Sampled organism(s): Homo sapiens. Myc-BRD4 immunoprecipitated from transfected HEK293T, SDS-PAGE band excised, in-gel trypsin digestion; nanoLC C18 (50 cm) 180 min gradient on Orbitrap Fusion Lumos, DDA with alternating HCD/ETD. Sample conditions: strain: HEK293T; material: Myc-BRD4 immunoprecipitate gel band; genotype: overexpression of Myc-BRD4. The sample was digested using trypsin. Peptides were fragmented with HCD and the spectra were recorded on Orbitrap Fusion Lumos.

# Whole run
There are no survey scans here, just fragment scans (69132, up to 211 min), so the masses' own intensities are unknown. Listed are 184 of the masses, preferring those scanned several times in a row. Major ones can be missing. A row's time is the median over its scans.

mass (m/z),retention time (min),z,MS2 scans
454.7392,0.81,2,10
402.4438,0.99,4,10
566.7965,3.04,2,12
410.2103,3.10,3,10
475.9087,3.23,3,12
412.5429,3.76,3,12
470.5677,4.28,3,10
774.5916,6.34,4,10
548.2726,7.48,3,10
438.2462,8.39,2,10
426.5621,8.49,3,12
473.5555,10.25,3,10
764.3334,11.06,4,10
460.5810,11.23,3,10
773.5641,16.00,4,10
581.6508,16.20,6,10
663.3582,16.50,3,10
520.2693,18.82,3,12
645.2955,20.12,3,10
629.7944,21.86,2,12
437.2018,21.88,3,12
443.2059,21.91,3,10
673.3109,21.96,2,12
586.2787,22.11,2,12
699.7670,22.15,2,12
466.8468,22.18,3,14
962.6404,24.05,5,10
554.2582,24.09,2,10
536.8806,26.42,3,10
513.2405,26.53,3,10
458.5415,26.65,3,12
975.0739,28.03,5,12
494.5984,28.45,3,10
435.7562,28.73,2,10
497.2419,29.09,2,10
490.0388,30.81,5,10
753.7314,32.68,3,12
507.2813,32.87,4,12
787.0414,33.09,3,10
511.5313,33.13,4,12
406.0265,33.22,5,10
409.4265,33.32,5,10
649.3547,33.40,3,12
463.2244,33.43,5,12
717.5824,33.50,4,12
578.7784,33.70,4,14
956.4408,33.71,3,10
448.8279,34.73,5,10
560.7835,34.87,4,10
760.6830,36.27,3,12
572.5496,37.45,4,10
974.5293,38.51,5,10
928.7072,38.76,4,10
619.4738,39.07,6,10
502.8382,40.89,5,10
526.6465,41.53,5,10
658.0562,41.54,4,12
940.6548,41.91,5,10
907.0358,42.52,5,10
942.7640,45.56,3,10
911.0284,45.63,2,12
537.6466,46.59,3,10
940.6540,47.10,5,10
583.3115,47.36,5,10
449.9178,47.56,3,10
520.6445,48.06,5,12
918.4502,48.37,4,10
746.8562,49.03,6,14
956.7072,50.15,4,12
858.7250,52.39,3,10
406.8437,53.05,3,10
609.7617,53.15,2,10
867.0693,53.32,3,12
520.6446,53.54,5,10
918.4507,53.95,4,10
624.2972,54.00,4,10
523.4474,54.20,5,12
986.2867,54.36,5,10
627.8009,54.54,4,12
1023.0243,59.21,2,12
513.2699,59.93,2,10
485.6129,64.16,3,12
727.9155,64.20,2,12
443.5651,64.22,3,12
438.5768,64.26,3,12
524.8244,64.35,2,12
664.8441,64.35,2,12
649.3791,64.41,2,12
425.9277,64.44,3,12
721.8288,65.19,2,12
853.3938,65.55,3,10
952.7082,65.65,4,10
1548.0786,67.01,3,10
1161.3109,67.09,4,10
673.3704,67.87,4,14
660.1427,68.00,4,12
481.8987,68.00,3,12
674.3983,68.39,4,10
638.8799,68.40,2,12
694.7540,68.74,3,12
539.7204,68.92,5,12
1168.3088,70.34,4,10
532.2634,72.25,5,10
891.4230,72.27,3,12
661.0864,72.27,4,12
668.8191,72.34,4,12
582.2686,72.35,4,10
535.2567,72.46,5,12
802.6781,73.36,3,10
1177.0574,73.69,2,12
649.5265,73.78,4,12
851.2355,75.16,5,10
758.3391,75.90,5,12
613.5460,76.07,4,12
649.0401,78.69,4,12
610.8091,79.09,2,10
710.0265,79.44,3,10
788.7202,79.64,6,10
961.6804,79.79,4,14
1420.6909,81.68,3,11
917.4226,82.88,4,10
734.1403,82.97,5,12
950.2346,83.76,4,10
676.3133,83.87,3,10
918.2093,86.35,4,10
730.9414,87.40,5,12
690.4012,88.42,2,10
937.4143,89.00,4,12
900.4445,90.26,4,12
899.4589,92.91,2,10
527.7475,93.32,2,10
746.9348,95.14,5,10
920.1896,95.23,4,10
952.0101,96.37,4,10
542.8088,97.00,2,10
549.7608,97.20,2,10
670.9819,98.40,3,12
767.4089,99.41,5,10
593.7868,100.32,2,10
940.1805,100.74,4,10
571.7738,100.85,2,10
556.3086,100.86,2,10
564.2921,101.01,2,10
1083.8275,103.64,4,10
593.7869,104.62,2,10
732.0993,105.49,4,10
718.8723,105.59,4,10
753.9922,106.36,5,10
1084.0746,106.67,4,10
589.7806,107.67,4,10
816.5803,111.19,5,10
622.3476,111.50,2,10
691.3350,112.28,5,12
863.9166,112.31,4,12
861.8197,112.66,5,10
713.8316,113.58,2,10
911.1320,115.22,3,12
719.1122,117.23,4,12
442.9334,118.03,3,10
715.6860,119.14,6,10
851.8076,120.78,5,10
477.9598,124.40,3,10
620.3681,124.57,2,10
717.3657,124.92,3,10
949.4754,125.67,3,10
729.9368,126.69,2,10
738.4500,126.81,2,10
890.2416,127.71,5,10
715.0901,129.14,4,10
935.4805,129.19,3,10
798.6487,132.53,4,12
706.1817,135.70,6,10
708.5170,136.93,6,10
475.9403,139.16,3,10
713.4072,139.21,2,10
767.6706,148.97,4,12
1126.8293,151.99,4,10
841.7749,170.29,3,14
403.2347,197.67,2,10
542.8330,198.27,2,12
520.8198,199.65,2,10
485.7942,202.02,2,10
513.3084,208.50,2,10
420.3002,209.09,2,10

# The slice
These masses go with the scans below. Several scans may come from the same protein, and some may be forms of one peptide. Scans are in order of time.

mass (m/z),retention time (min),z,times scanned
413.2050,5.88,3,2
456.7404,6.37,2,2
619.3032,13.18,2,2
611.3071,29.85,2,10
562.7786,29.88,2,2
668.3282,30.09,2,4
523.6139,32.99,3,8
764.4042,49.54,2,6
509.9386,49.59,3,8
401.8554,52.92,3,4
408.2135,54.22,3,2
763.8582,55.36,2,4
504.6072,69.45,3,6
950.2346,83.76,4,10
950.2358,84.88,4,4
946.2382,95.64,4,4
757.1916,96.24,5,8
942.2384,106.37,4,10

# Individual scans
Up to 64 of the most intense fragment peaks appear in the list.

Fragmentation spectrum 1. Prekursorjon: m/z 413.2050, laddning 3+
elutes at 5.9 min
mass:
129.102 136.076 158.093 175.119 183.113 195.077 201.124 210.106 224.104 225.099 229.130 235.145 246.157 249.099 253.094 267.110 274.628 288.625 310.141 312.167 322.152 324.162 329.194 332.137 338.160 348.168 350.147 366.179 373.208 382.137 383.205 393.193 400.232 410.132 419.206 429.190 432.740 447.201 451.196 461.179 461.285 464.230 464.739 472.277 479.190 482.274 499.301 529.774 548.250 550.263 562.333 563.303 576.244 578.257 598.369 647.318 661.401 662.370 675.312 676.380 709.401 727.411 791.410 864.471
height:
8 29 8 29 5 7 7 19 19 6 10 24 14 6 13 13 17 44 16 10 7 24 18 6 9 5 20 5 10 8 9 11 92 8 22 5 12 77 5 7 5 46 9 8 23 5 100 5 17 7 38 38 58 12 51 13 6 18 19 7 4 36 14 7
Annotation:
175.12 → y1
246.16 → y2
393.19 → y3
464.23 → y4
563.30 → y5
662.37 → y6
791.41 → y7
464.74 → y8^2
310.14 → b3
447.20 → b4
224.10 → b4^2
576.24 → b5
288.63 → b5^2
675.31 → b6
338.16 → b6^2
158.09 → y1-NH3
229.13 → y2-NH3
329.19 → y3-CH4SO
400.23 → y4-CH4SO
499.30 → y5-CH4SO
598.37 → y6-CH4SO
727.41 → y7-CH4SO
864.47 → y8-CH4SO
432.74 → y8-CH4SO^2
429.19 → b4-H2O
419.21 → a4
548.25 → a5
647.32 → a6
348.17 → internal HEV-H2O
350.15 → internal PDH
366.18 → internal HEV
382.14 → internal DHE
479.19 → internal PDHE
578.26 → internal PDHEV
Possible identities:
1. PPDHEVVAM[Oxidation]AR (99%)
Protein: Bromodomain-containing protein 4 (BRD4, O60885) (or a close relative)

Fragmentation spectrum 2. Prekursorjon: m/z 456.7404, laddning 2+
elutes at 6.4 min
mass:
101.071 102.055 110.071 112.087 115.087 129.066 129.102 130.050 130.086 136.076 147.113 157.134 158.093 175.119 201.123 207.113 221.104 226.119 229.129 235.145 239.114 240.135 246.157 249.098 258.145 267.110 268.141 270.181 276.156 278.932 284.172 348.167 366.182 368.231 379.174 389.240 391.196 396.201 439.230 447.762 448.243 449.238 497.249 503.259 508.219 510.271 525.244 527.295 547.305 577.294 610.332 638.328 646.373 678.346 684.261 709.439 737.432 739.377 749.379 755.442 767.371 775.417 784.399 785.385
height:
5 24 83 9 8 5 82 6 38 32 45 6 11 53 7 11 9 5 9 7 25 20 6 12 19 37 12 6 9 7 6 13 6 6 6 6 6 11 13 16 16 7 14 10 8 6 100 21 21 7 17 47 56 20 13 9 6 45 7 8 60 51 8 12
Annotation:
175.12 → y1
246.16 → y2
547.31 → y5
646.37 → y6
775.42 → y7
267.11 → b2
366.18 → b3
158.09 → y1-NH3
229.13 → y2-NH3
249.10 → b2-H2O
348.17 → b3-H2O
239.11 → a2
270.18 → internal VVA
102.06 → immonium E
110.07 → immonium H
112.09 → immonium R-NH3
Possible identities:
1. HEVVAMAR (99%)
Protein: Bromodomain-containing protein 4 (BRD4, O60885) (or a close relative)

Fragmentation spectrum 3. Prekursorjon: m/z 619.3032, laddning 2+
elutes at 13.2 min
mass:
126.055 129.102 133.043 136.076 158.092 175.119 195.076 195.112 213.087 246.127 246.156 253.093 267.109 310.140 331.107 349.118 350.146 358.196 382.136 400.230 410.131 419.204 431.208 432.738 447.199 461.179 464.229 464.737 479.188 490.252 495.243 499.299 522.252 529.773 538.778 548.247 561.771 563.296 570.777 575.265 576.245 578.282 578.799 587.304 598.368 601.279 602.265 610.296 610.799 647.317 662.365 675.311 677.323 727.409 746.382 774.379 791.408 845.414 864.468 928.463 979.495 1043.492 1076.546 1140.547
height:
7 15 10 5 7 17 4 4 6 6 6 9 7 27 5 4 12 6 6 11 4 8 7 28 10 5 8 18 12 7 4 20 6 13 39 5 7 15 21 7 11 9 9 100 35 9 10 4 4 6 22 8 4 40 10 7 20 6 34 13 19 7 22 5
The same neutral mass as scan 1, at another charge, but 7 min later. The peaks in common include scan 1's b6, y1, y2, y4, y5, y6, y7 and y8^2.
Annotation:
175.12 → y1
246.16 → y2
464.23 → y4
563.30 → y5
662.37 → y6
791.41 → y7
928.46 → y8
464.74 → y8^2
1043.49 → y9
522.25 → y9^2
1140.55 → y10
570.78 → y10^2
195.11 → b2
310.14 → b3
447.20 → b4
576.25 → b5
675.31 → b6
774.38 → b7
845.41 → b8
158.09 → y1-NH3
400.23 → y4-CH4SO
499.30 → y5-CH4SO
598.37 → y6-CH4SO
727.41 → y7-CH4SO
864.47 → y8-CH4SO
432.74 → y8-CH4SO^2
979.50 → y9-CH4SO
490.25 → y9-CH4SO^2
1076.55 → y10-CH4SO
538.78 → y10-CH4SO^2
561.77 → y10-H2O^2
419.20 → a4
548.25 → a5
647.32 → a6
746.38 → a7
587.30 → precursor-CH4SO^2
610.30 → precursor-H2O^2
350.15 → internal PDH
382.14 → internal DHE
479.19 → internal PDHE
677.32 → internal PDHEVV
610.80 → precursor-H2O^2 M+1
Possible identities:
1. PPDHEVVAM[Oxidation]AR (99%)
Protein: Bromodomain-containing protein 4 (BRD4, O60885) (or a close relative)

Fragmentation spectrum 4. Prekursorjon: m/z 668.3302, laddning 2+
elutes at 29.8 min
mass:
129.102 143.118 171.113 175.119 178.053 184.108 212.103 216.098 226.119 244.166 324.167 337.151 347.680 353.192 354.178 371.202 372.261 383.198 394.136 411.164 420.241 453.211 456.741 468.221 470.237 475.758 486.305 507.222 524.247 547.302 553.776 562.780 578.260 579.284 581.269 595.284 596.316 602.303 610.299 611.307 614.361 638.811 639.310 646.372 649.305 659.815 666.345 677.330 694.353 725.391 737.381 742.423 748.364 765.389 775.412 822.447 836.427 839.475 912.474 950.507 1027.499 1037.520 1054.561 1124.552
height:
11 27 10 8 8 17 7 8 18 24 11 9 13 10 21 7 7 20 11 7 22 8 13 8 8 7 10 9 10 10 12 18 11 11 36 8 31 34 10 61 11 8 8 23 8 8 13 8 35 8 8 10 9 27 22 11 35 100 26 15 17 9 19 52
Relative to scan 2, the neutral mass is about 423.18 Da heavier. Shared peaks include that scan's y1, y5, y6 and y7.
Annotation:
175.12 → y1
547.30 → y5
646.37 → y6
775.41 → y7
912.47 → y8
456.74 → y8^2
1027.50 → y9
1124.55 → y10
562.78 → y10^2
611.31 → y11^2
212.10 → b2
581.27 → b11^2
553.78 → y10-H2O^2
602.30 → y11-H2O^2
184.11 → a2
659.82 → precursor-NH3^2
578.26 → internal PDHEV
677.33 → internal PDHEVV
Possible identities:
1. NPPDHEVVAMAR (99%)
Protein: Bromodomain-containing protein 4 (BRD4, O60885) (or a close relative)

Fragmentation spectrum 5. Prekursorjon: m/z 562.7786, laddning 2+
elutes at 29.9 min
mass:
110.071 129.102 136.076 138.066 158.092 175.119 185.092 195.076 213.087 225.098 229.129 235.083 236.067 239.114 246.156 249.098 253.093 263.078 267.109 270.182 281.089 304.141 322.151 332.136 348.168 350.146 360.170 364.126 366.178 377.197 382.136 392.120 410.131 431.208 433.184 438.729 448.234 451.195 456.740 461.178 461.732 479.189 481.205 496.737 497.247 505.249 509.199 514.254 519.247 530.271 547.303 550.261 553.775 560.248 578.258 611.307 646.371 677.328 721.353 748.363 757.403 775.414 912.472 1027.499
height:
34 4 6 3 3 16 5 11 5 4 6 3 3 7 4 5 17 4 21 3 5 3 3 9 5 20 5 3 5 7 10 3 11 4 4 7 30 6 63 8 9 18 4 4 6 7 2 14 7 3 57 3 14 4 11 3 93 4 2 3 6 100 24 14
Compared with scan 4, the neutral mass is about 211.10 Da lighter. Recurring here: that scan's y1, y5, y6, y7, y8, y8^2 and y9.
Annotation:
175.12 → y1
246.16 → y2
377.20 → y3
448.23 → y4
547.30 → y5
646.37 → y6
775.41 → y7
912.47 → y8
456.74 → y8^2
1027.50 → y9
514.25 → y9^2
213.09 → b2
350.15 → b3
479.19 → b4
578.26 → b5
677.33 → b6
748.36 → b7
158.09 → y1-NH3
229.13 → y2-NH3
360.17 → y3-NH3
431.21 → y4-NH3
530.27 → y5-NH3
757.40 → y7-H2O
505.25 → y9-H2O^2
195.08 → b2-H2O
332.14 → b3-H2O
461.18 → b4-H2O
560.25 → b5-H2O
185.09 → a2
322.15 → a3
451.20 → a4
550.26 → a5
553.78 → precursor-H2O^2
225.10 → internal DH-CO
239.11 → internal HE-CO
249.10 → internal HE-H2O
253.09 → internal DH
267.11 → internal HE
270.18 → internal VVA
348.17 → internal HEV-H2O
364.13 → internal DHE-H2O
366.18 → internal HEV
382.14 → internal DHE
481.21 → internal DHEV
110.07 → immonium H
Possible identities:
1. PDHEVVAMAR (99%)
Protein: Bromodomain-containing protein 4 (BRD4, O60885) (or a close relative)

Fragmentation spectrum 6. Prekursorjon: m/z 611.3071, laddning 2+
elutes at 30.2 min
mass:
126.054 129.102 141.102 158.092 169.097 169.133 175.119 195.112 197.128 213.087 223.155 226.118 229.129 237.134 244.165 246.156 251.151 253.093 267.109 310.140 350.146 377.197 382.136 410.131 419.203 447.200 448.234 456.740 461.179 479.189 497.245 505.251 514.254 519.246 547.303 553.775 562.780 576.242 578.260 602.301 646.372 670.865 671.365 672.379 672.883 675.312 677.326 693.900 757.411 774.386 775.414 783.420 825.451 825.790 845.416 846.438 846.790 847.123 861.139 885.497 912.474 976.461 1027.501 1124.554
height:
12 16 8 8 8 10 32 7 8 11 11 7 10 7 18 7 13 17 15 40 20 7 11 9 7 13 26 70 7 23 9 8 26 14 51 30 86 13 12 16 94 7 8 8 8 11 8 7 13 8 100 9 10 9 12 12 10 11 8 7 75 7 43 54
Against scan 3, this peptide measures about 15.99 Da lighter. Shared peaks include scan 3's b3, b4, b5, b6, b7, b8, y1 and y2. Shifted by that mass: that scan's y4 to 448.23, y5 to 547.30, y6 to 646.37, y7 to 775.41, y8 to 912.47.
Annotation:
175.12 → y1
246.16 → y2
377.20 → y3
448.23 → y4
547.30 → y5
646.37 → y6
775.41 → y7
912.47 → y8
456.74 → y8^2
1027.50 → y9
514.25 → y9^2
1124.55 → y10
562.78 → y10^2
195.11 → b2
310.14 → b3
447.20 → b4
576.24 → b5
675.31 → b6
774.39 → b7
845.42 → b8
976.46 → b9
158.09 → y1-NH3
229.13 → y2-NH3
505.25 → y9-H2O^2
553.78 → y10-H2O^2
419.20 → a4
602.30 → precursor-H2O^2
213.09 → internal PD
253.09 → internal DH
267.11 → internal HE
350.15 → internal PDH
382.14 → internal DHE
479.19 → internal PDHE
578.26 → internal PDHEV
677.33 → internal PDHEVV
Possible identities:
1. PPDHEVVAMAR (99%)
Protein: Bromodomain-containing protein 4 (BRD4, O60885) (or a close relative)

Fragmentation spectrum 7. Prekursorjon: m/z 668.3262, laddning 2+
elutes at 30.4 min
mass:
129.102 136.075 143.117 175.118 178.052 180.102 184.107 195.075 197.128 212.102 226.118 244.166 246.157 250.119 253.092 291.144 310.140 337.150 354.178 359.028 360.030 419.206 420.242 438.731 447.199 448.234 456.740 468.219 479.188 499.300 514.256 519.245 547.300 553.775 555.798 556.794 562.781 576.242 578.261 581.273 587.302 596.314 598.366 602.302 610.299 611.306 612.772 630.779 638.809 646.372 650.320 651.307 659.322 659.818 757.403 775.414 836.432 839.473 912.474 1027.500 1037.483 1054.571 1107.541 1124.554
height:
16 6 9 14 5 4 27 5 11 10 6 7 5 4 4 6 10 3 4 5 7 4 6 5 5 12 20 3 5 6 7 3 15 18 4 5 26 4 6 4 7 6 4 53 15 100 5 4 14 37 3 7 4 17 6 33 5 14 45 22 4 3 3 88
The same precursor as scan 4. Shared peaks include scan 4's y6, y7, y8, y8^2, y9, y10, y10^2 and y11^2.
Annotation:
175.12 → y1
246.16 → y2
448.23 → y4
547.30 → y5
646.37 → y6
775.41 → y7
912.47 → y8
456.74 → y8^2
1027.50 → y9
514.26 → y9^2
1124.55 → y10
562.78 → y10^2
611.31 → y11^2
212.10 → b2
581.27 → b11^2
757.40 → y7-H2O
553.78 → y10-H2O^2
602.30 → y11-H2O^2
195.08 → b2-NH3
291.14 → b3-H2O
184.11 → a2
659.32 → precursor-H2O^2
659.82 → precursor-NH3^2
253.09 → internal DH
310.14 → internal PPD
447.20 → internal PPDH
479.19 → internal PDHE
576.24 → internal PPDHE
578.26 → internal PDHEV
Possible identities:
1. NPPDHEVVAMAR (99%)
Protein: Bromodomain-containing protein 4 (BRD4, O60885) (or a close relative)

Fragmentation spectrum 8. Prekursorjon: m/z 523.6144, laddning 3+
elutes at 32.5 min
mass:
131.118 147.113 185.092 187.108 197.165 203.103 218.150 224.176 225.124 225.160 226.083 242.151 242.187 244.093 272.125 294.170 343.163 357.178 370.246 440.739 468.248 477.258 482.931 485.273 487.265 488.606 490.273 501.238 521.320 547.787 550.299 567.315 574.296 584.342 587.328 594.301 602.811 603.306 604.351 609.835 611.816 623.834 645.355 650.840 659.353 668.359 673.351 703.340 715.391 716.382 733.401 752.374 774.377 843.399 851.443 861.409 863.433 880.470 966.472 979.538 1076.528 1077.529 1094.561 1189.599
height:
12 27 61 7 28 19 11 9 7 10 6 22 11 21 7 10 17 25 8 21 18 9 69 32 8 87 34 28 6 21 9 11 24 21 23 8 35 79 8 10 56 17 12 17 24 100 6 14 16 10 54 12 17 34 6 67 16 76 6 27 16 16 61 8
Annotation:
147.11 → y1
218.15 → y2
521.32 → y4
242.19 → b2
370.25 → b3
485.27 → b4
584.34 → b5
602.81 → b9^2
224.18 → b2-H2O
225.16 → b2-NH3
468.25 → b4-NH3
567.32 → b5-NH3
594.30 → b9-NH3^2
Possible identities:
1. KLQDVFEM[Carbamidomethyl]RFAK (25%)
2. KLQDVFE[Carbamidomethyl]MRFAK (10%)
3. other (65%)
These differ only in where the modification sits.
Protein: Bromodomain-containing protein 4 (BRD4, O60885) (or a close relative), if the peptide is right

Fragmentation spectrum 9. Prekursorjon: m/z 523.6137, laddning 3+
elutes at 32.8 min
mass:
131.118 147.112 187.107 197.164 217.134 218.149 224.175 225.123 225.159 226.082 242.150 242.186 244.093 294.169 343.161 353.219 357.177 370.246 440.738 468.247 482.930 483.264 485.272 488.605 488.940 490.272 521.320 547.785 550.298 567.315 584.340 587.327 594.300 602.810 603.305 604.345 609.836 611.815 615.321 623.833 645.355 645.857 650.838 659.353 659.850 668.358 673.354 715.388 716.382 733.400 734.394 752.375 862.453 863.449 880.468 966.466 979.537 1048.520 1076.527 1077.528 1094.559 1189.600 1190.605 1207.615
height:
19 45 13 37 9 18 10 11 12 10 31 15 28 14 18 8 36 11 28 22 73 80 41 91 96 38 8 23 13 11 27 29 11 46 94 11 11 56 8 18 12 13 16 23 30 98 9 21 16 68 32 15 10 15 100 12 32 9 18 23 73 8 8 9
Annotation:
147.11 → y1
218.15 → y2
521.32 → y4
242.19 → b2
370.25 → b3
485.27 → b4
584.34 → b5
1048.52 → b8
602.81 → b9^2
224.18 → b2-H2O
225.16 → b2-NH3
353.22 → b3-NH3
468.25 → b4-NH3
567.32 → b5-NH3
594.30 → b9-NH3^2
Possible identities:
1. KLQDVFEM[Carbamidomethyl]RFAK (45%)
2. KLQDVFE[Carbamidomethyl]MRFAK (30%)
3. other (25%)
These differ only in where the modification sits.
Protein: Bromodomain-containing protein 4 (BRD4, O60885) (or a close relative), if the peptide is right

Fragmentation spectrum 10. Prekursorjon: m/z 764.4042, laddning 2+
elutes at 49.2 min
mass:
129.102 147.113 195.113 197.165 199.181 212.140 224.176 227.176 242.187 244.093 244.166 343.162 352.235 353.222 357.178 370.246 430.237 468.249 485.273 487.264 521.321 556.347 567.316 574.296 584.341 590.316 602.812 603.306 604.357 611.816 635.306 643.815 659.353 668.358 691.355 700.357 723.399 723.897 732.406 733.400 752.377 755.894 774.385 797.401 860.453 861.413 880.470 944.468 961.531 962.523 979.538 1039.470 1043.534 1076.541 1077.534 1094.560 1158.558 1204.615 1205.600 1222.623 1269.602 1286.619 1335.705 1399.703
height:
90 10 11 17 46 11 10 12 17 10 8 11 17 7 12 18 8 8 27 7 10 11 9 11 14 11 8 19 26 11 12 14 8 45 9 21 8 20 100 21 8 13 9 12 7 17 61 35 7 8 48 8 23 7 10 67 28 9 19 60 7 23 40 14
Annotation:
147.11 → y1
521.32 → y4
668.36 → y5
797.40 → y6
944.47 → y7
1043.53 → y8
1158.56 → y9
1286.62 → y10
643.82 → y10^2
1399.70 → y11
700.36 → y11^2
242.19 → b2
370.25 → b3
485.27 → b4
584.34 → b5
860.45 → b7
691.36 → b11^2
129.10 → y1-H2O
604.36 → y5-CH4SO
733.40 → y6-CH4SO
880.47 → y7-CH4SO
979.54 → y8-CH4SO
1094.56 → y9-CH4SO
1222.62 → y10-CH4SO
1269.60 → y10-NH3
611.82 → y10-CH4SO^2
635.31 → y10-NH3^2
1335.71 → y11-CH4SO
224.18 → b2-H2O
352.24 → b3-H2O
353.22 → b3-NH3
468.25 → b4-NH3
567.32 → b5-NH3
556.35 → a5
732.41 → precursor-CH4SO^2
755.89 → precursor-NH3^2
343.16 → internal QDV
357.18 → internal LQD
Possible identities:
1. KLQDVFEM[Oxidation]RFAK (99%)
Protein: Bromodomain-containing protein 4 (BRD4, O60885) (or a close relative)

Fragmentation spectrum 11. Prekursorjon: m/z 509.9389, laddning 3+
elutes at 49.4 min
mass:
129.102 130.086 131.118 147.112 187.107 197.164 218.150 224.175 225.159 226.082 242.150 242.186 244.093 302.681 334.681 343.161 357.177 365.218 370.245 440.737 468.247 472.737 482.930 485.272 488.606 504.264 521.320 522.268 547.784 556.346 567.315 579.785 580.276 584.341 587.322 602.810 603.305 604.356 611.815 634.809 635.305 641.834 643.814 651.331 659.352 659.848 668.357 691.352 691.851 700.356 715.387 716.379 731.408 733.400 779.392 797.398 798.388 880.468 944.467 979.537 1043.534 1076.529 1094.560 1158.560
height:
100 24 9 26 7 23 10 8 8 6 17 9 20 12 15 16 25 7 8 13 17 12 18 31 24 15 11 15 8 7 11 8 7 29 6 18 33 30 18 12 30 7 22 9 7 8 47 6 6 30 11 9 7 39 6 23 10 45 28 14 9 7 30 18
Same neutral mass as scan 10, at another charge and at about the same time. Recurring here: that scan's y4, y5, y6, y7, y8, y9, y10^2 and y11^2.
Annotation:
147.11 → y1
218.15 → y2
365.22 → y3
521.32 → y4
668.36 → y5
334.68 → y5^2
797.40 → y6
944.47 → y7
472.74 → y7^2
1043.53 → y8
522.27 → y8^2
1158.56 → y9
579.79 → y9^2
643.81 → y10^2
700.36 → y11^2
242.19 → b2
370.25 → b3
485.27 → b4
584.34 → b5
731.41 → b6
691.35 → b11^2
129.10 → y1-H2O
130.09 → y1-NH3
604.36 → y5-CH4SO
651.33 → y5-NH3
302.68 → y5-CH4SO^2
733.40 → y6-CH4SO
779.39 → y6-H2O
880.47 → y7-CH4SO
440.74 → y7-CH4SO^2
979.54 → y8-CH4SO
1094.56 → y9-CH4SO
547.78 → y9-CH4SO^2
611.82 → y10-CH4SO^2
634.81 → y10-H2O^2
635.31 → y10-NH3^2
224.18 → b2-H2O
225.16 → b2-NH3
468.25 → b4-NH3
567.32 → b5-NH3
556.35 → a5
488.61 → precursor-CH4SO^3
504.26 → precursor-NH3^3
242.15 → internal LQ
244.09 → internal QD
343.16 → internal QDV
357.18 → internal LQD
691.85 → b11^2 M+1
Possible identities:
1. KLQDVFEM[Oxidation]RFAK (99%)
Protein: Bromodomain-containing protein 4 (BRD4, O60885) (or a close relative)

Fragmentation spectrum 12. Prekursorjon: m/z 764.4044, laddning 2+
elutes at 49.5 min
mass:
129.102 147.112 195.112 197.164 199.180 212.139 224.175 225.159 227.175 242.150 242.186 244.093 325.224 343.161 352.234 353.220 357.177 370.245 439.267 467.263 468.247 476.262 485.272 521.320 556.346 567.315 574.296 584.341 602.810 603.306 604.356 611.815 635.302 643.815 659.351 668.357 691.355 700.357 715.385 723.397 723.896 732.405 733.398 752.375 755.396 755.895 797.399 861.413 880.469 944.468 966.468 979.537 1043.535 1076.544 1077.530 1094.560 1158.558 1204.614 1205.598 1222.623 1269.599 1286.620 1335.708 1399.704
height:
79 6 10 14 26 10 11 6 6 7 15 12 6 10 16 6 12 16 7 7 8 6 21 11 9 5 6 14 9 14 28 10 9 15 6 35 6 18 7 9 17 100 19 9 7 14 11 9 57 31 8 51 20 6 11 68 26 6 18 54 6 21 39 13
The same precursor as scan 10 and at about the same time. The peaks in common include that scan's y6, y7, y8, y9, y10, y10^2, y11 and y11^2.
Annotation:
147.11 → y1
521.32 → y4
668.36 → y5
797.40 → y6
944.47 → y7
1043.54 → y8
1158.56 → y9
1286.62 → y10
643.82 → y10^2
1399.70 → y11
700.36 → y11^2
242.19 → b2
370.25 → b3
485.27 → b4
584.34 → b5
691.36 → b11^2
129.10 → y1-H2O
604.36 → y5-CH4SO
733.40 → y6-CH4SO
880.47 → y7-CH4SO
979.54 → y8-CH4SO
1094.56 → y9-CH4SO
1222.62 → y10-CH4SO
1269.60 → y10-NH3
611.82 → y10-CH4SO^2
635.30 → y10-NH3^2
1335.71 → y11-CH4SO
224.18 → b2-H2O
225.16 → b2-NH3
352.23 → b3-H2O
353.22 → b3-NH3
467.26 → b4-H2O
468.25 → b4-NH3
567.32 → b5-NH3
556.35 → a5
732.41 → precursor-CH4SO^2
755.40 → precursor-H2O^2
755.90 → precursor-NH3^2
343.16 → internal QDV
357.18 → internal LQD
Possible identities:
1. KLQDVFEM[Oxidation]RFAK (99%)
Protein: Bromodomain-containing protein 4 (BRD4, O60885) (or a close relative)

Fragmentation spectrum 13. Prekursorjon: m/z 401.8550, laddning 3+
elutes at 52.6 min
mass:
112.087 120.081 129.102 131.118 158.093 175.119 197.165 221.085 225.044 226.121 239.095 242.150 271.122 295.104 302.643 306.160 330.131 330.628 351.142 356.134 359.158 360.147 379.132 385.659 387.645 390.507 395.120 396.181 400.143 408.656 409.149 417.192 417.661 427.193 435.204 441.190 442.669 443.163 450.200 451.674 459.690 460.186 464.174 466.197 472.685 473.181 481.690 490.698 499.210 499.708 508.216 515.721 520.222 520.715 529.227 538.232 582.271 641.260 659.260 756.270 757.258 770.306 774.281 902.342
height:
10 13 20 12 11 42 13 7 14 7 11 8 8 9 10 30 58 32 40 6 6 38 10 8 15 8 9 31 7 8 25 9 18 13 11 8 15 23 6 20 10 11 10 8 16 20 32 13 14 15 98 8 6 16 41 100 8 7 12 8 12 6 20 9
Compared with scan 11, this peptide measures about 324.25 Da lighter. Moved by the same mass, divided by the ion's charge: that scan's y9^2 to 417.66 (y6^2 here), y10^2 to 481.69 (y7^2 here), y11^2 to 538.23 (y8^2 here).
Annotation:
175.12 → y1
306.16 → y2
435.20 → y3
582.27 → y4
417.66 → y6^2
481.69 → y7^2
538.23 → y8^2
359.16 → y8^3
158.09 → y1-NH3
417.19 → y3-H2O
408.66 → y6-H2O^2
409.15 → y6-NH3^2
472.69 → y7-H2O^2
473.18 → y7-NH3^2
529.23 → y8-H2O^2
302.64 → b5-H2O^2
441.19 → b7-NH3^2
396.18 → precursor-NH3^3
112.09 → immonium R-NH3
120.08 → immonium F
Possible identities:
1. KLQDVFEMR plus a calcium ion in place of two protons (+37.947 Da), site not determined (90%)
Protein: Bromodomain-containing protein 4 (BRD4, O60885) (or a close relative)

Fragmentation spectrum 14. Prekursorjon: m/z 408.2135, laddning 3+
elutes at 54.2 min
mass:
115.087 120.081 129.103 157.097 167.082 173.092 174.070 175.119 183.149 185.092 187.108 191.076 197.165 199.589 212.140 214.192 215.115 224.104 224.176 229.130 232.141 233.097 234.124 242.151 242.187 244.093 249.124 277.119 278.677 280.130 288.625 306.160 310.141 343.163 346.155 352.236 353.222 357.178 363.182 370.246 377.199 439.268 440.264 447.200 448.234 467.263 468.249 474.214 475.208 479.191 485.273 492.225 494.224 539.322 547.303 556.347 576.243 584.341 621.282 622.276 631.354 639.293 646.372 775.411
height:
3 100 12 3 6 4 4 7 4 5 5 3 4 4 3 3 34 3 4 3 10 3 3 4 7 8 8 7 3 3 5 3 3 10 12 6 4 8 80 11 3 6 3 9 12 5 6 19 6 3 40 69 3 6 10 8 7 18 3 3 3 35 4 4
Relative to scan 10, this peptide measures about 305.18 Da lighter. The peaks in common include scan 10's b2, b3, b4 and b5. Shifted by that mass: that scan's y5 to 363.18 (y2 here), y6 to 492.23 (y3 here), y7 to 639.29 (y4 here).
Annotation:
175.12 → y1
363.18 → y2
492.23 → y3
639.29 → y4
242.19 → b2
370.25 → b3
485.27 → b4
584.34 → b5
346.16 → y2-NH3
474.21 → y3-H2O
621.28 → y4-H2O
224.18 → b2-H2O
352.24 → b3-H2O
353.22 → b3-NH3
467.26 → b4-H2O
468.25 → b4-NH3
214.19 → a2
556.35 → a5
242.15 → internal LQ
244.09 → internal QD
249.12 → internal FE-CO
277.12 → internal FE
343.16 → internal QDV
357.18 → internal LQD
120.08 → immonium F
Possible identities:
1. KLQDVFEM[Carbamidomethyl]R (50%)
2. other (50%)
Protein: Bromodomain-containing protein 4 (BRD4, O60885) (or a close relative), if the peptide is right

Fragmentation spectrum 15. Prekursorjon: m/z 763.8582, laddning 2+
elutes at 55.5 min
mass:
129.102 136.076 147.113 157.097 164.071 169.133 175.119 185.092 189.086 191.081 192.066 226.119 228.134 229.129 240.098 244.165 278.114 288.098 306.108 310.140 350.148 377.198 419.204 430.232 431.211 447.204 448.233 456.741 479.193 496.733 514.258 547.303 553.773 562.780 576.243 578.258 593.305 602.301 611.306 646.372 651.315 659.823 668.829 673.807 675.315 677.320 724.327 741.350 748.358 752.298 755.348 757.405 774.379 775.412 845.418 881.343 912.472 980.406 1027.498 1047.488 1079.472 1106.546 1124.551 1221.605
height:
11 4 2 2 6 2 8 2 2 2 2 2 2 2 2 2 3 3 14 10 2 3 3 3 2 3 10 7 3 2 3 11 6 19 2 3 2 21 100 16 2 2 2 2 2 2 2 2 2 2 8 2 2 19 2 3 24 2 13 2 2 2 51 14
Compared with scan 4, the neutral mass is about 191.06 Da heavier. Recurring here: scan 4's y6, y7, y8, y8^2, y9, y10, y10^2 and y11^2.
Annotation:
175.12 → y1
377.20 → y3
448.23 → y4
547.30 → y5
646.37 → y6
775.41 → y7
912.47 → y8
456.74 → y8^2
1027.50 → y9
514.26 → y9^2
1124.55 → y10
562.78 → y10^2
1221.61 → y11
611.31 → y11^2
192.07 → b1
306.11 → b2
752.30 → b6
881.34 → b7
980.41 → b8
1079.47 → b9
229.13 → y2-NH3
431.21 → y4-NH3
757.41 → y7-H2O
1106.55 → y10-H2O
553.77 → y10-H2O^2
602.30 → y11-H2O^2
288.10 → b2-H2O
164.07 → a1
278.11 → a2
755.35 → precursor-NH3^2
310.14 → internal PPD
350.15 → internal PDH
576.24 → internal PPDHE
578.26 → internal PDHEV
136.08 → immonium Y
Possible identities:
1. [Formyl]-YNPPDHEVVAMAR (80%)
2. other (20%)
Protein: Bromodomain-containing protein 4 (BRD4, O60885) (or a close relative), if the peptide is right

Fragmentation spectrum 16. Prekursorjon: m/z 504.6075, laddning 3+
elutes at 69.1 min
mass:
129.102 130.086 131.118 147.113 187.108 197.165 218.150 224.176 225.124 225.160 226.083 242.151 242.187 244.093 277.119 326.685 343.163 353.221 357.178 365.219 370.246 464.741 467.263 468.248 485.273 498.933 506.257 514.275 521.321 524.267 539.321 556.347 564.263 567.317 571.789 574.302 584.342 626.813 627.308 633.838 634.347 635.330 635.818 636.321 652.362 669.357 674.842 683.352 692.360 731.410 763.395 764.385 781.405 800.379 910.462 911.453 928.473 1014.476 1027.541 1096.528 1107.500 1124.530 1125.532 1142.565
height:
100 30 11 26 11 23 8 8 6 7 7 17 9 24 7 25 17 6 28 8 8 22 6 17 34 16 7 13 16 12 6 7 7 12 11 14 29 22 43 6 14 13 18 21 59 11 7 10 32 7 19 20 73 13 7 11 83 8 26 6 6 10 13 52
Compared with scan 10, the neutral mass is about 15.99 Da lighter. The peaks in common include that scan's b2, b3, b4, b5, y1 and y4. Shifted by that mass, divided by the ion's charge: that scan's b11^2 to 683.35, y5 to 652.36, y6 to 781.41, y7 to 928.47, y8 to 1027.54.
Annotation:
147.11 → y1
218.15 → y2
365.22 → y3
521.32 → y4
652.36 → y5
326.69 → y5^2
781.41 → y6
928.47 → y7
464.74 → y7^2
1027.54 → y8
514.28 → y8^2
1142.57 → y9
571.79 → y9^2
635.82 → y10^2
692.36 → y11^2
242.19 → b2
370.25 → b3
485.27 → b4
584.34 → b5
731.41 → b6
574.30 → b9^2
683.35 → b11^2
129.10 → y1-H2O
130.09 → y1-NH3
635.33 → y5-NH3
763.40 → y6-H2O
764.39 → y6-NH3
910.46 → y7-H2O
911.45 → y7-NH3
626.81 → y10-H2O^2
627.31 → y10-NH3^2
224.18 → b2-H2O
225.16 → b2-NH3
353.22 → b3-NH3
467.26 → b4-H2O
468.25 → b4-NH3
567.32 → b5-NH3
674.84 → b11-NH3^2
556.35 → a5
498.93 → precursor-NH3^3
242.15 → internal LQ
244.09 → internal QD
277.12 → internal FE
343.16 → internal QDV
357.18 → internal LQD
506.26 → internal MRFA
564.26 → internal FEMR
636.32 → y10^2 M+1
Possible identities:
1. KLQDVFEMRFAK (99%)
Protein: Bromodomain-containing protein 4 (BRD4, O60885) (or a close relative)

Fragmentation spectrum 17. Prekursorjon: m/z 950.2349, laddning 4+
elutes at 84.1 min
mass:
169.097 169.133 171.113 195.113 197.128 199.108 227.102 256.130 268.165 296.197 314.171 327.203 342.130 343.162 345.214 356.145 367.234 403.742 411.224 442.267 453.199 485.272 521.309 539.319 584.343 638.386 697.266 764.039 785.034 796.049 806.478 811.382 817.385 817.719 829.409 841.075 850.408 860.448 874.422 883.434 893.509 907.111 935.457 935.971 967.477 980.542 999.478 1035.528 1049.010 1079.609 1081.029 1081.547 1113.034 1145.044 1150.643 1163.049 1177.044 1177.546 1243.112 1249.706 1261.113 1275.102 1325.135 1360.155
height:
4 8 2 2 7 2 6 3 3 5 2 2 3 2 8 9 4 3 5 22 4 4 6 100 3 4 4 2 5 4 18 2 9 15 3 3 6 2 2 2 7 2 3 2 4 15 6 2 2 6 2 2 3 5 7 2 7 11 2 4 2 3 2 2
Against scan 10, the neutral mass is about 2270.12 Da heavier. The peaks in common include that scan's b4, b5 and b7.
Annotation:
345.21 → y3
442.27 → y4
539.32 → y5
638.39 → y6
806.48 → y8
403.74 → y8^2
893.51 → y9
980.54 → y10
1079.61 → y11
1150.64 → y12
1249.71 → y13
485.27 → b4
584.34 → b5
860.45 → b7
999.48 → b16^2
1177.04 → b19^2
785.03 → b19^3
817.39 → b20^3
1275.10 → b21^2
850.41 → b21^3
883.43 → b22^3
1360.16 → b23^2
907.11 → b23^3
327.20 → y3-H2O
521.31 → y5-H2O
169.10 → internal PA
169.13 → internal PV-CO
171.11 → internal VA
195.11 → internal PP
197.13 → internal PV
199.11 → internal PT
227.10 → internal EP
256.13 → internal SPA
268.17 → internal PAV
296.20 → internal PVV
342.13 → internal PDE
343.16 → internal QDV
356.15 → internal EPE
367.23 → internal PVVA
453.20 → internal PEEP
697.27 → internal PDEPEE
817.72 → b20^3 M+1
1177.55 → b19^2 M+1
Possible identities:
1. KLQDVFEM[Oxidation]RFAKM[Oxidation]PDEPEEPVVAVSSPAVPPPTK (90%)
Protein: Bromodomain-containing protein 4 (BRD4, O60885)

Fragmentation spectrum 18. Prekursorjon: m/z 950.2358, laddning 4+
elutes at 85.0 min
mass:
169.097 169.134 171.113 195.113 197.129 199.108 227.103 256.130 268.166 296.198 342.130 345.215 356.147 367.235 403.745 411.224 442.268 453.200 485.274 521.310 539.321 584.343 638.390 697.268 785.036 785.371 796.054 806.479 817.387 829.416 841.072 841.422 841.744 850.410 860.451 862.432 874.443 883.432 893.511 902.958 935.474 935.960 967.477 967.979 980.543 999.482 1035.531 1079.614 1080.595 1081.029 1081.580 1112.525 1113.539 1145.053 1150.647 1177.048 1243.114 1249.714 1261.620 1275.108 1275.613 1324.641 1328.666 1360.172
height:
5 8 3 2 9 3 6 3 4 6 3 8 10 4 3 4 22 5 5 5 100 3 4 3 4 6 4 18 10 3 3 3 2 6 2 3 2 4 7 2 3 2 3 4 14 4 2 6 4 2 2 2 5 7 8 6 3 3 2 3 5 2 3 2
Same precursor as scan 17. The peaks in common include that scan's y6, y8, y8^2, y9, y10, y11, y12 and y13.
Annotation:
345.22 → y3
442.27 → y4
539.32 → y5
638.39 → y6
806.48 → y8
403.75 → y8^2
893.51 → y9
980.54 → y10
1079.61 → y11
1150.65 → y12
1249.71 → y13
485.27 → b4
584.34 → b5
860.45 → b7
999.48 → b16^2
1112.53 → b18^2
1177.05 → b19^2
785.04 → b19^3
817.39 → b20^3
1275.11 → b21^2
850.41 → b21^3
1324.64 → b22^2
883.43 → b22^3
1360.17 → b23^2
521.31 → y5-H2O
169.10 → internal PA
169.13 → internal PV-CO
171.11 → internal VA
195.11 → internal PP
197.13 → internal PV
199.11 → internal PT
227.10 → internal EP
256.13 → internal SPA
268.17 → internal PAV
296.20 → internal PVV
342.13 → internal PDE
356.15 → internal EPE
367.24 → internal PVVA
453.20 → internal PEEP
697.27 → internal PDEPEE
785.37 → b19^3 M+1
1275.61 → b21^2 M+1
Possible identities:
1. KLQDVFEM[Oxidation]RFAKM[Oxidation]PDEPEEPVVAVSSPAVPPPTK (99%)
Protein: Bromodomain-containing protein 4 (BRD4, O60885)

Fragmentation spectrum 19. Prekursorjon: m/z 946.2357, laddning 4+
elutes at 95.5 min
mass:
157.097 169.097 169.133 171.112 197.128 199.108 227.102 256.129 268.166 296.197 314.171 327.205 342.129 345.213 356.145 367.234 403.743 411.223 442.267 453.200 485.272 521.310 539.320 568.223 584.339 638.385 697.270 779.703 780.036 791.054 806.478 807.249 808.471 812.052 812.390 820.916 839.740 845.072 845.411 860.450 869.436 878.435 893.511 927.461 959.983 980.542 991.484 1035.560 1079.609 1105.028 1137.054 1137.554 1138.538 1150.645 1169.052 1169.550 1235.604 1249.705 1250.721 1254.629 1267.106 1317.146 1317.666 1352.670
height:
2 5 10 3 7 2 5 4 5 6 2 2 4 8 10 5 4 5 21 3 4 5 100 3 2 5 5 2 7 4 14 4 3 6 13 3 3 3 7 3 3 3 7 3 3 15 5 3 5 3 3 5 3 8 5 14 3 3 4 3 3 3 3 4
Relative to scan 17, the neutral mass is about 16.00 Da lighter. Recurring here: that scan's y6, y8, y8^2, y9, y10, y11, y12 and y13. Moved by the same mass, divided by the ion's charge: that scan's b16^2 to 991.48, b19^2 to 1169.05, b19^3 to 779.70, b20^3 to 812.05, b21^2 to 1267.11.
Annotation:
345.21 → y3
442.27 → y4
539.32 → y5
638.39 → y6
806.48 → y8
403.74 → y8^2
893.51 → y9
980.54 → y10
1079.61 → y11
1150.65 → y12
1249.71 → y13
485.27 → b4
584.34 → b5
860.45 → b7
820.92 → b13^2
869.44 → b14^2
991.48 → b16^2
1169.05 → b19^2
779.70 → b19^3
812.05 → b20^3
1267.11 → b21^2
845.07 → b21^3
327.21 → y3-H2O
521.31 → y5-H2O
169.10 → internal PA
169.13 → internal PV-CO
171.11 → internal VA
197.13 → internal PV
199.11 → internal PT
227.10 → internal EP
256.13 → internal SPA
268.17 → internal PAV
296.20 → internal PVV
342.13 → internal PDE
356.15 → internal EPE
367.23 → internal PVVA
453.20 → internal PEEP
568.22 → internal PDEPE
697.27 → internal PDEPEE
812.39 → b20^3 M+1
845.41 → b21^3 M+1
Possible identities:
1. KLQDVFEM[Oxidation]RFAKMPDEPEEPVVAVSSPAVPPPTK (70%)
2. KLQDVFEMRFAKM[Oxidation]PDEPEEPVVAVSSPAVPPPTK (25%)
These differ only in where the modification sits.
Protein: Bromodomain-containing protein 4 (BRD4, O60885)

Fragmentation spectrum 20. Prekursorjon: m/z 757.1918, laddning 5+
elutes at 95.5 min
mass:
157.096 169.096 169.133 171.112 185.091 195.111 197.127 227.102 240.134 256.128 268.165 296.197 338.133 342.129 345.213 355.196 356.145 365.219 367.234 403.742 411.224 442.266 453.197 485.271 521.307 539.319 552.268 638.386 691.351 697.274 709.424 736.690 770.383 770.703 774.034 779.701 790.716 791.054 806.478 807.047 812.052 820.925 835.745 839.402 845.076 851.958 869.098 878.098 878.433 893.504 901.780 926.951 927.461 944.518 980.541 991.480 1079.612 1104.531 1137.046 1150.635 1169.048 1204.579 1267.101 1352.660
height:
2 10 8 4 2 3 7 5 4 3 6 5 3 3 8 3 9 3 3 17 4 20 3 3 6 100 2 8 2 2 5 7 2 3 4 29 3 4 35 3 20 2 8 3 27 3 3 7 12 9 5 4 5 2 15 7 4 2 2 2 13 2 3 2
Against scan 17, the neutral mass is about 15.99 Da lighter. The peaks in common include that scan's y4, y5, y6, y8, y8^2, y9, y10 and y11. Moved by the same mass, divided by the ion's charge: scan 17's b16^2 to 991.48, b19^2 to 1169.05, b19^3 to 779.70, b20^3 to 812.05, b21^2 to 1267.10.
Annotation:
345.21 → y3
442.27 → y4
539.32 → y5
638.39 → y6
709.42 → y7
806.48 → y8
403.74 → y8^2
893.50 → y9
980.54 → y10
1079.61 → y11
485.27 → b4
691.35 → b11^2
820.93 → b13^2
926.95 → b15^2
991.48 → b16^2
1104.53 → b18^2
736.69 → b18^3
1169.05 → b19^2
779.70 → b19^3
812.05 → b20^3
1267.10 → b21^2
845.08 → b21^3
878.10 → b22^3
901.78 → b23^3
521.31 → y5-H2O
157.10 → internal SP-CO
169.10 → internal PA
169.13 → internal PV-CO
171.11 → internal VA
185.09 → internal SP
195.11 → internal PP
197.13 → internal PV
227.10 → internal EP
256.13 → internal SPA
268.17 → internal PAV
296.20 → internal PVV
338.13 → internal EPE-H2O
342.13 → internal PDE
355.20 → internal SPAV
356.15 → internal EPE
365.22 → internal PAVP
367.23 → internal PVVA
453.20 → internal PEEP
552.27 → internal PEEPV
878.43 → b22^3 M+1
927.46 → b15^2 M+1
Possible identities:
1. KLQDVFEM[Oxidation]RFAKMPDEPEEPVVAVSSPAVPPPTK (95%)
Protein: Bromodomain-containing protein 4 (BRD4, O60885)

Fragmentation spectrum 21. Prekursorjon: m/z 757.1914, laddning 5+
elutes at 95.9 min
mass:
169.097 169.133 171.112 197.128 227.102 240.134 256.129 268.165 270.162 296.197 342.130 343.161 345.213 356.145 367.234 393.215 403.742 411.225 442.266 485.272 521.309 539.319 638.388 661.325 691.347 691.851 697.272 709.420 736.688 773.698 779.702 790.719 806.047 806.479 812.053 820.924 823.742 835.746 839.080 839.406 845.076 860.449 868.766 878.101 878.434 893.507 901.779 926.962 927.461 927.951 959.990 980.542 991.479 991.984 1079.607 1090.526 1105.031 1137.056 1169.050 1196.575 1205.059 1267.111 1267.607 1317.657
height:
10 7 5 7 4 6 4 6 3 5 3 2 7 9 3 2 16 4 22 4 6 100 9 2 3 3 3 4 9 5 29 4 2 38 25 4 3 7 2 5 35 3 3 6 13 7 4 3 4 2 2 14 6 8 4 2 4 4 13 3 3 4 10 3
The same precursor as scan 20 and at about the same time. The peaks in common include scan 20's y5, y6, y7, y8, y8^2, y9, y10 and y11.
Annotation:
345.21 → y3
442.27 → y4
539.32 → y5
270.16 → y5^2
638.39 → y6
709.42 → y7
806.48 → y8
403.74 → y8^2
893.51 → y9
980.54 → y10
1079.61 → y11
485.27 → b4
860.45 → b7
691.35 → b11^2
820.92 → b13^2
926.96 → b15^2
991.48 → b16^2
661.33 → b16^3
736.69 → b18^3
1169.05 → b19^2
779.70 → b19^3
812.05 → b20^3
1267.11 → b21^2
845.08 → b21^3
878.10 → b22^3
901.78 → b23^3
521.31 → y5-H2O
169.10 → internal PA
169.13 → internal PV-CO
171.11 → internal VA
197.13 → internal PV
227.10 → internal EP
256.13 → internal SPA
268.17 → internal PAV
296.20 → internal PVV
342.13 → internal PDE
343.16 → internal QDV
356.15 → internal EPE
367.23 → internal PVVA
393.22 → internal PPPT
697.27 → internal PDEPEE
691.85 → b11^2 M+1
878.43 → b22^3 M+1
927.46 → b15^2 M+1
991.98 → b16^2 M+1
1267.61 → b21^2 M+1
Possible identities:
1. KLQDVFEM[Oxidation]RFAKMPDEPEEPVVAVSSPAVPPPTK (95%)
Protein: Bromodomain-containing protein 4 (BRD4, O60885)

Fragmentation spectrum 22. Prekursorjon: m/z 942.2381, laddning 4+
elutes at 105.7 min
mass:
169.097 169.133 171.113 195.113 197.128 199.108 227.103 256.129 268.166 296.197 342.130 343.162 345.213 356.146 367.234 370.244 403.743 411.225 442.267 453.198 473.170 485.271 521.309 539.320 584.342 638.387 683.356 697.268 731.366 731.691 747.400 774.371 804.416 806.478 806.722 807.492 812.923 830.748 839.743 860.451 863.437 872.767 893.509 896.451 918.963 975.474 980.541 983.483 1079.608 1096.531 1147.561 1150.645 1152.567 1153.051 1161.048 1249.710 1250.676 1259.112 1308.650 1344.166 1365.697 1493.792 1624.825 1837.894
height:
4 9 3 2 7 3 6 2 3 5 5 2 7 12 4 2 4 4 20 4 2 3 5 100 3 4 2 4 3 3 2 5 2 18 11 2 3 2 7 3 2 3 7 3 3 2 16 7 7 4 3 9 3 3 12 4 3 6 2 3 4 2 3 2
Against scan 21, this peptide measures about 16.00 Da lighter. Shared peaks include that scan's y4, y5, y6, y8, y8^2, y9, y10 and y11. Shifted by that mass, divided by the ion's charge: that scan's b11^2 to 683.36, b13^2 to 812.92, b15^2 to 918.96, b16^2 to 983.48, b19^2 to 1161.05.
Annotation:
345.21 → y3
442.27 → y4
539.32 → y5
638.39 → y6
806.48 → y8
403.74 → y8^2
893.51 → y9
980.54 → y10
1079.61 → y11
1150.65 → y12
1249.71 → y13
370.24 → b3
485.27 → b4
584.34 → b5
860.45 → b7
1365.70 → b11
683.36 → b11^2
1493.79 → b12
747.40 → b12^2
1624.83 → b13
812.92 → b13^2
918.96 → b15^2
983.48 → b16^2
1096.53 → b18^2
1161.05 → b19^2
774.37 → b19^3
806.72 → b20^3
1259.11 → b21^2
839.74 → b21^3
1308.65 → b22^2
872.77 → b22^3
1344.17 → b23^2
896.45 → b23^3
521.31 → y5-H2O
804.42 → b13-NH3^2
169.10 → internal PA
169.13 → internal PV-CO
171.11 → internal VA
195.11 → internal PP
197.13 → internal PV
199.11 → internal PT
227.10 → internal EP
256.13 → internal SPA
268.17 → internal PAV
296.20 → internal PVV
342.13 → internal PDE
343.16 → internal QDV
356.15 → internal EPE
367.23 → internal PVVA
453.20 → internal PEEP
473.17 → internal MPDE
697.27 → internal PDEPEE
Possible identities:
1. KLQDVFEMRFAKMPDEPEEPVVAVSSPAVPPPTK (99%)
Protein: Bromodomain-containing protein 4 (BRD4, O60885)

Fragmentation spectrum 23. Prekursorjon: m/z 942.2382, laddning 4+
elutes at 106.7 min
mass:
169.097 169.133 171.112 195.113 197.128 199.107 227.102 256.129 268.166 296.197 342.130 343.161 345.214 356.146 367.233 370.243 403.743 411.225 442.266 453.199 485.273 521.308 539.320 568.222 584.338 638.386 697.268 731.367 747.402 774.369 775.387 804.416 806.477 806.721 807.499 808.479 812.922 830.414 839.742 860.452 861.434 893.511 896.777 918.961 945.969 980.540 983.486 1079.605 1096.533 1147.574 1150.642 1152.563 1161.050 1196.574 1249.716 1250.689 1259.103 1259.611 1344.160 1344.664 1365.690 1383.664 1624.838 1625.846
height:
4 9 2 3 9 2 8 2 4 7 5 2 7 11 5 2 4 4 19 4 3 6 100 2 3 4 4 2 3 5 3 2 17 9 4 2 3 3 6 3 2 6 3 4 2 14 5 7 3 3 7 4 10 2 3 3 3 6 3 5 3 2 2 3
Same precursor as scan 22. Recurring here: that scan's y6, y8, y8^2, y9, y10, y11, y12 and y13.
Annotation:
345.21 → y3
442.27 → y4
539.32 → y5
638.39 → y6
806.48 → y8
403.74 → y8^2
893.51 → y9
980.54 → y10
1079.61 → y11
1150.64 → y12
1249.72 → y13
370.24 → b3
485.27 → b4
584.34 → b5
860.45 → b7
1365.69 → b11
747.40 → b12^2
1624.84 → b13
812.92 → b13^2
918.96 → b15^2
983.49 → b16^2
1096.53 → b18^2
1161.05 → b19^2
774.37 → b19^3
806.72 → b20^3
1259.10 → b21^2
839.74 → b21^3
1344.16 → b23^2
521.31 → y5-H2O
804.42 → b13-NH3^2
169.10 → internal PA
169.13 → internal PV-CO
171.11 → internal VA
195.11 → internal PP
197.13 → internal PV
199.11 → internal PT
227.10 → internal EP
256.13 → internal SPA
268.17 → internal PAV
296.20 → internal PVV
342.13 → internal PDE
343.16 → internal QDV
356.15 → internal EPE
367.23 → internal PVVA
453.20 → internal PEEP
568.22 → internal PDEPE
697.27 → internal PDEPEE
1259.61 → b21^2 M+1
1344.66 → b23^2 M+1
1625.85 → b13 M+1
Possible identities:
1. KLQDVFEMRFAKMPDEPEEPVVAVSSPAVPPPTK (99%)
Protein: Bromodomain-containing protein 4 (BRD4, O60885)

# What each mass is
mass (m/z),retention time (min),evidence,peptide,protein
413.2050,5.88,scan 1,PPDHEVVAM[Oxidation]AR,BRD4 (or a close relative)
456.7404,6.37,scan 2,HEVVAMAR,BRD4 (or a close relative)
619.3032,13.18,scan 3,PPDHEVVAM[Oxidation]AR,BRD4 (or a close relative)
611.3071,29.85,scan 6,PPDHEVVAMAR,BRD4 (or a close relative)
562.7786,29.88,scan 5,PDHEVVAMAR,BRD4 (or a close relative)
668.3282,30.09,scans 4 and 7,NPPDHEVVAMAR,BRD4 (or a close relative)
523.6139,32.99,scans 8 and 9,KLQDVFEM[Carbamidomethyl]RFAK (only a guess),"BRD4 (or a close relative), if the peptide is right"
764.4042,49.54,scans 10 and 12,KLQDVFEM[Oxidation]RFAK,BRD4 (or a close relative)
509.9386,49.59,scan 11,KLQDVFEM[Oxidation]RFAK,BRD4 (or a close relative)
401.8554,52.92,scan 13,KLQDVFEMR + a calcium ion in place of two protons (+37.947 Da) (site open),BRD4 (or a close relative)
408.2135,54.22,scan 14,KLQDVFEM[Carbamidomethyl]R (uncertain),"BRD4 (or a close relative), if the peptide is right"
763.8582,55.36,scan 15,[Formyl]-YNPPDHEVVAMAR (uncertain),"BRD4 (or a close relative), if the peptide is right"
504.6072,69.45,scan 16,KLQDVFEMRFAK,BRD4 (or a close relative)
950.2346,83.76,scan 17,KLQDVFEM[Oxidation]RFAKM[Oxidation]PDEPEEPVVAVSSPAVPPPTK,BRD4
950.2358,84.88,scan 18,KLQDVFEM[Oxidation]RFAKM[Oxidation]PDEPEEPVVAVSSPAVPPPTK,BRD4
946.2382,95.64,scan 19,KLQDVFEM[Oxidation]RFAKMPDEPEEPVVAVSSPAVPPPTK (site uncertain),BRD4
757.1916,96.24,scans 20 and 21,KLQDVFEM[Oxidation]RFAKMPDEPEEPVVAVSSPAVPPPTK,BRD4
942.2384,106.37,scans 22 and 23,KLQDVFEMRFAKMPDEPEEPVVAVSSPAVPPPTK,BRD4

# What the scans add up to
- Scans 1, 2, 3, 4, 5, 6, 7, 10, 11, 12, 13, 16, 17, 18, 19, 20, 21, 22 and 23: 7 peptides of Bromodomain-containing protein 4 (BRD4, O60885). These scans cover residues 433-478 of its 1362 residues. 6 of the peptides could also come from a close relative. Scans 8, 9, 14 and 15 may belong here too.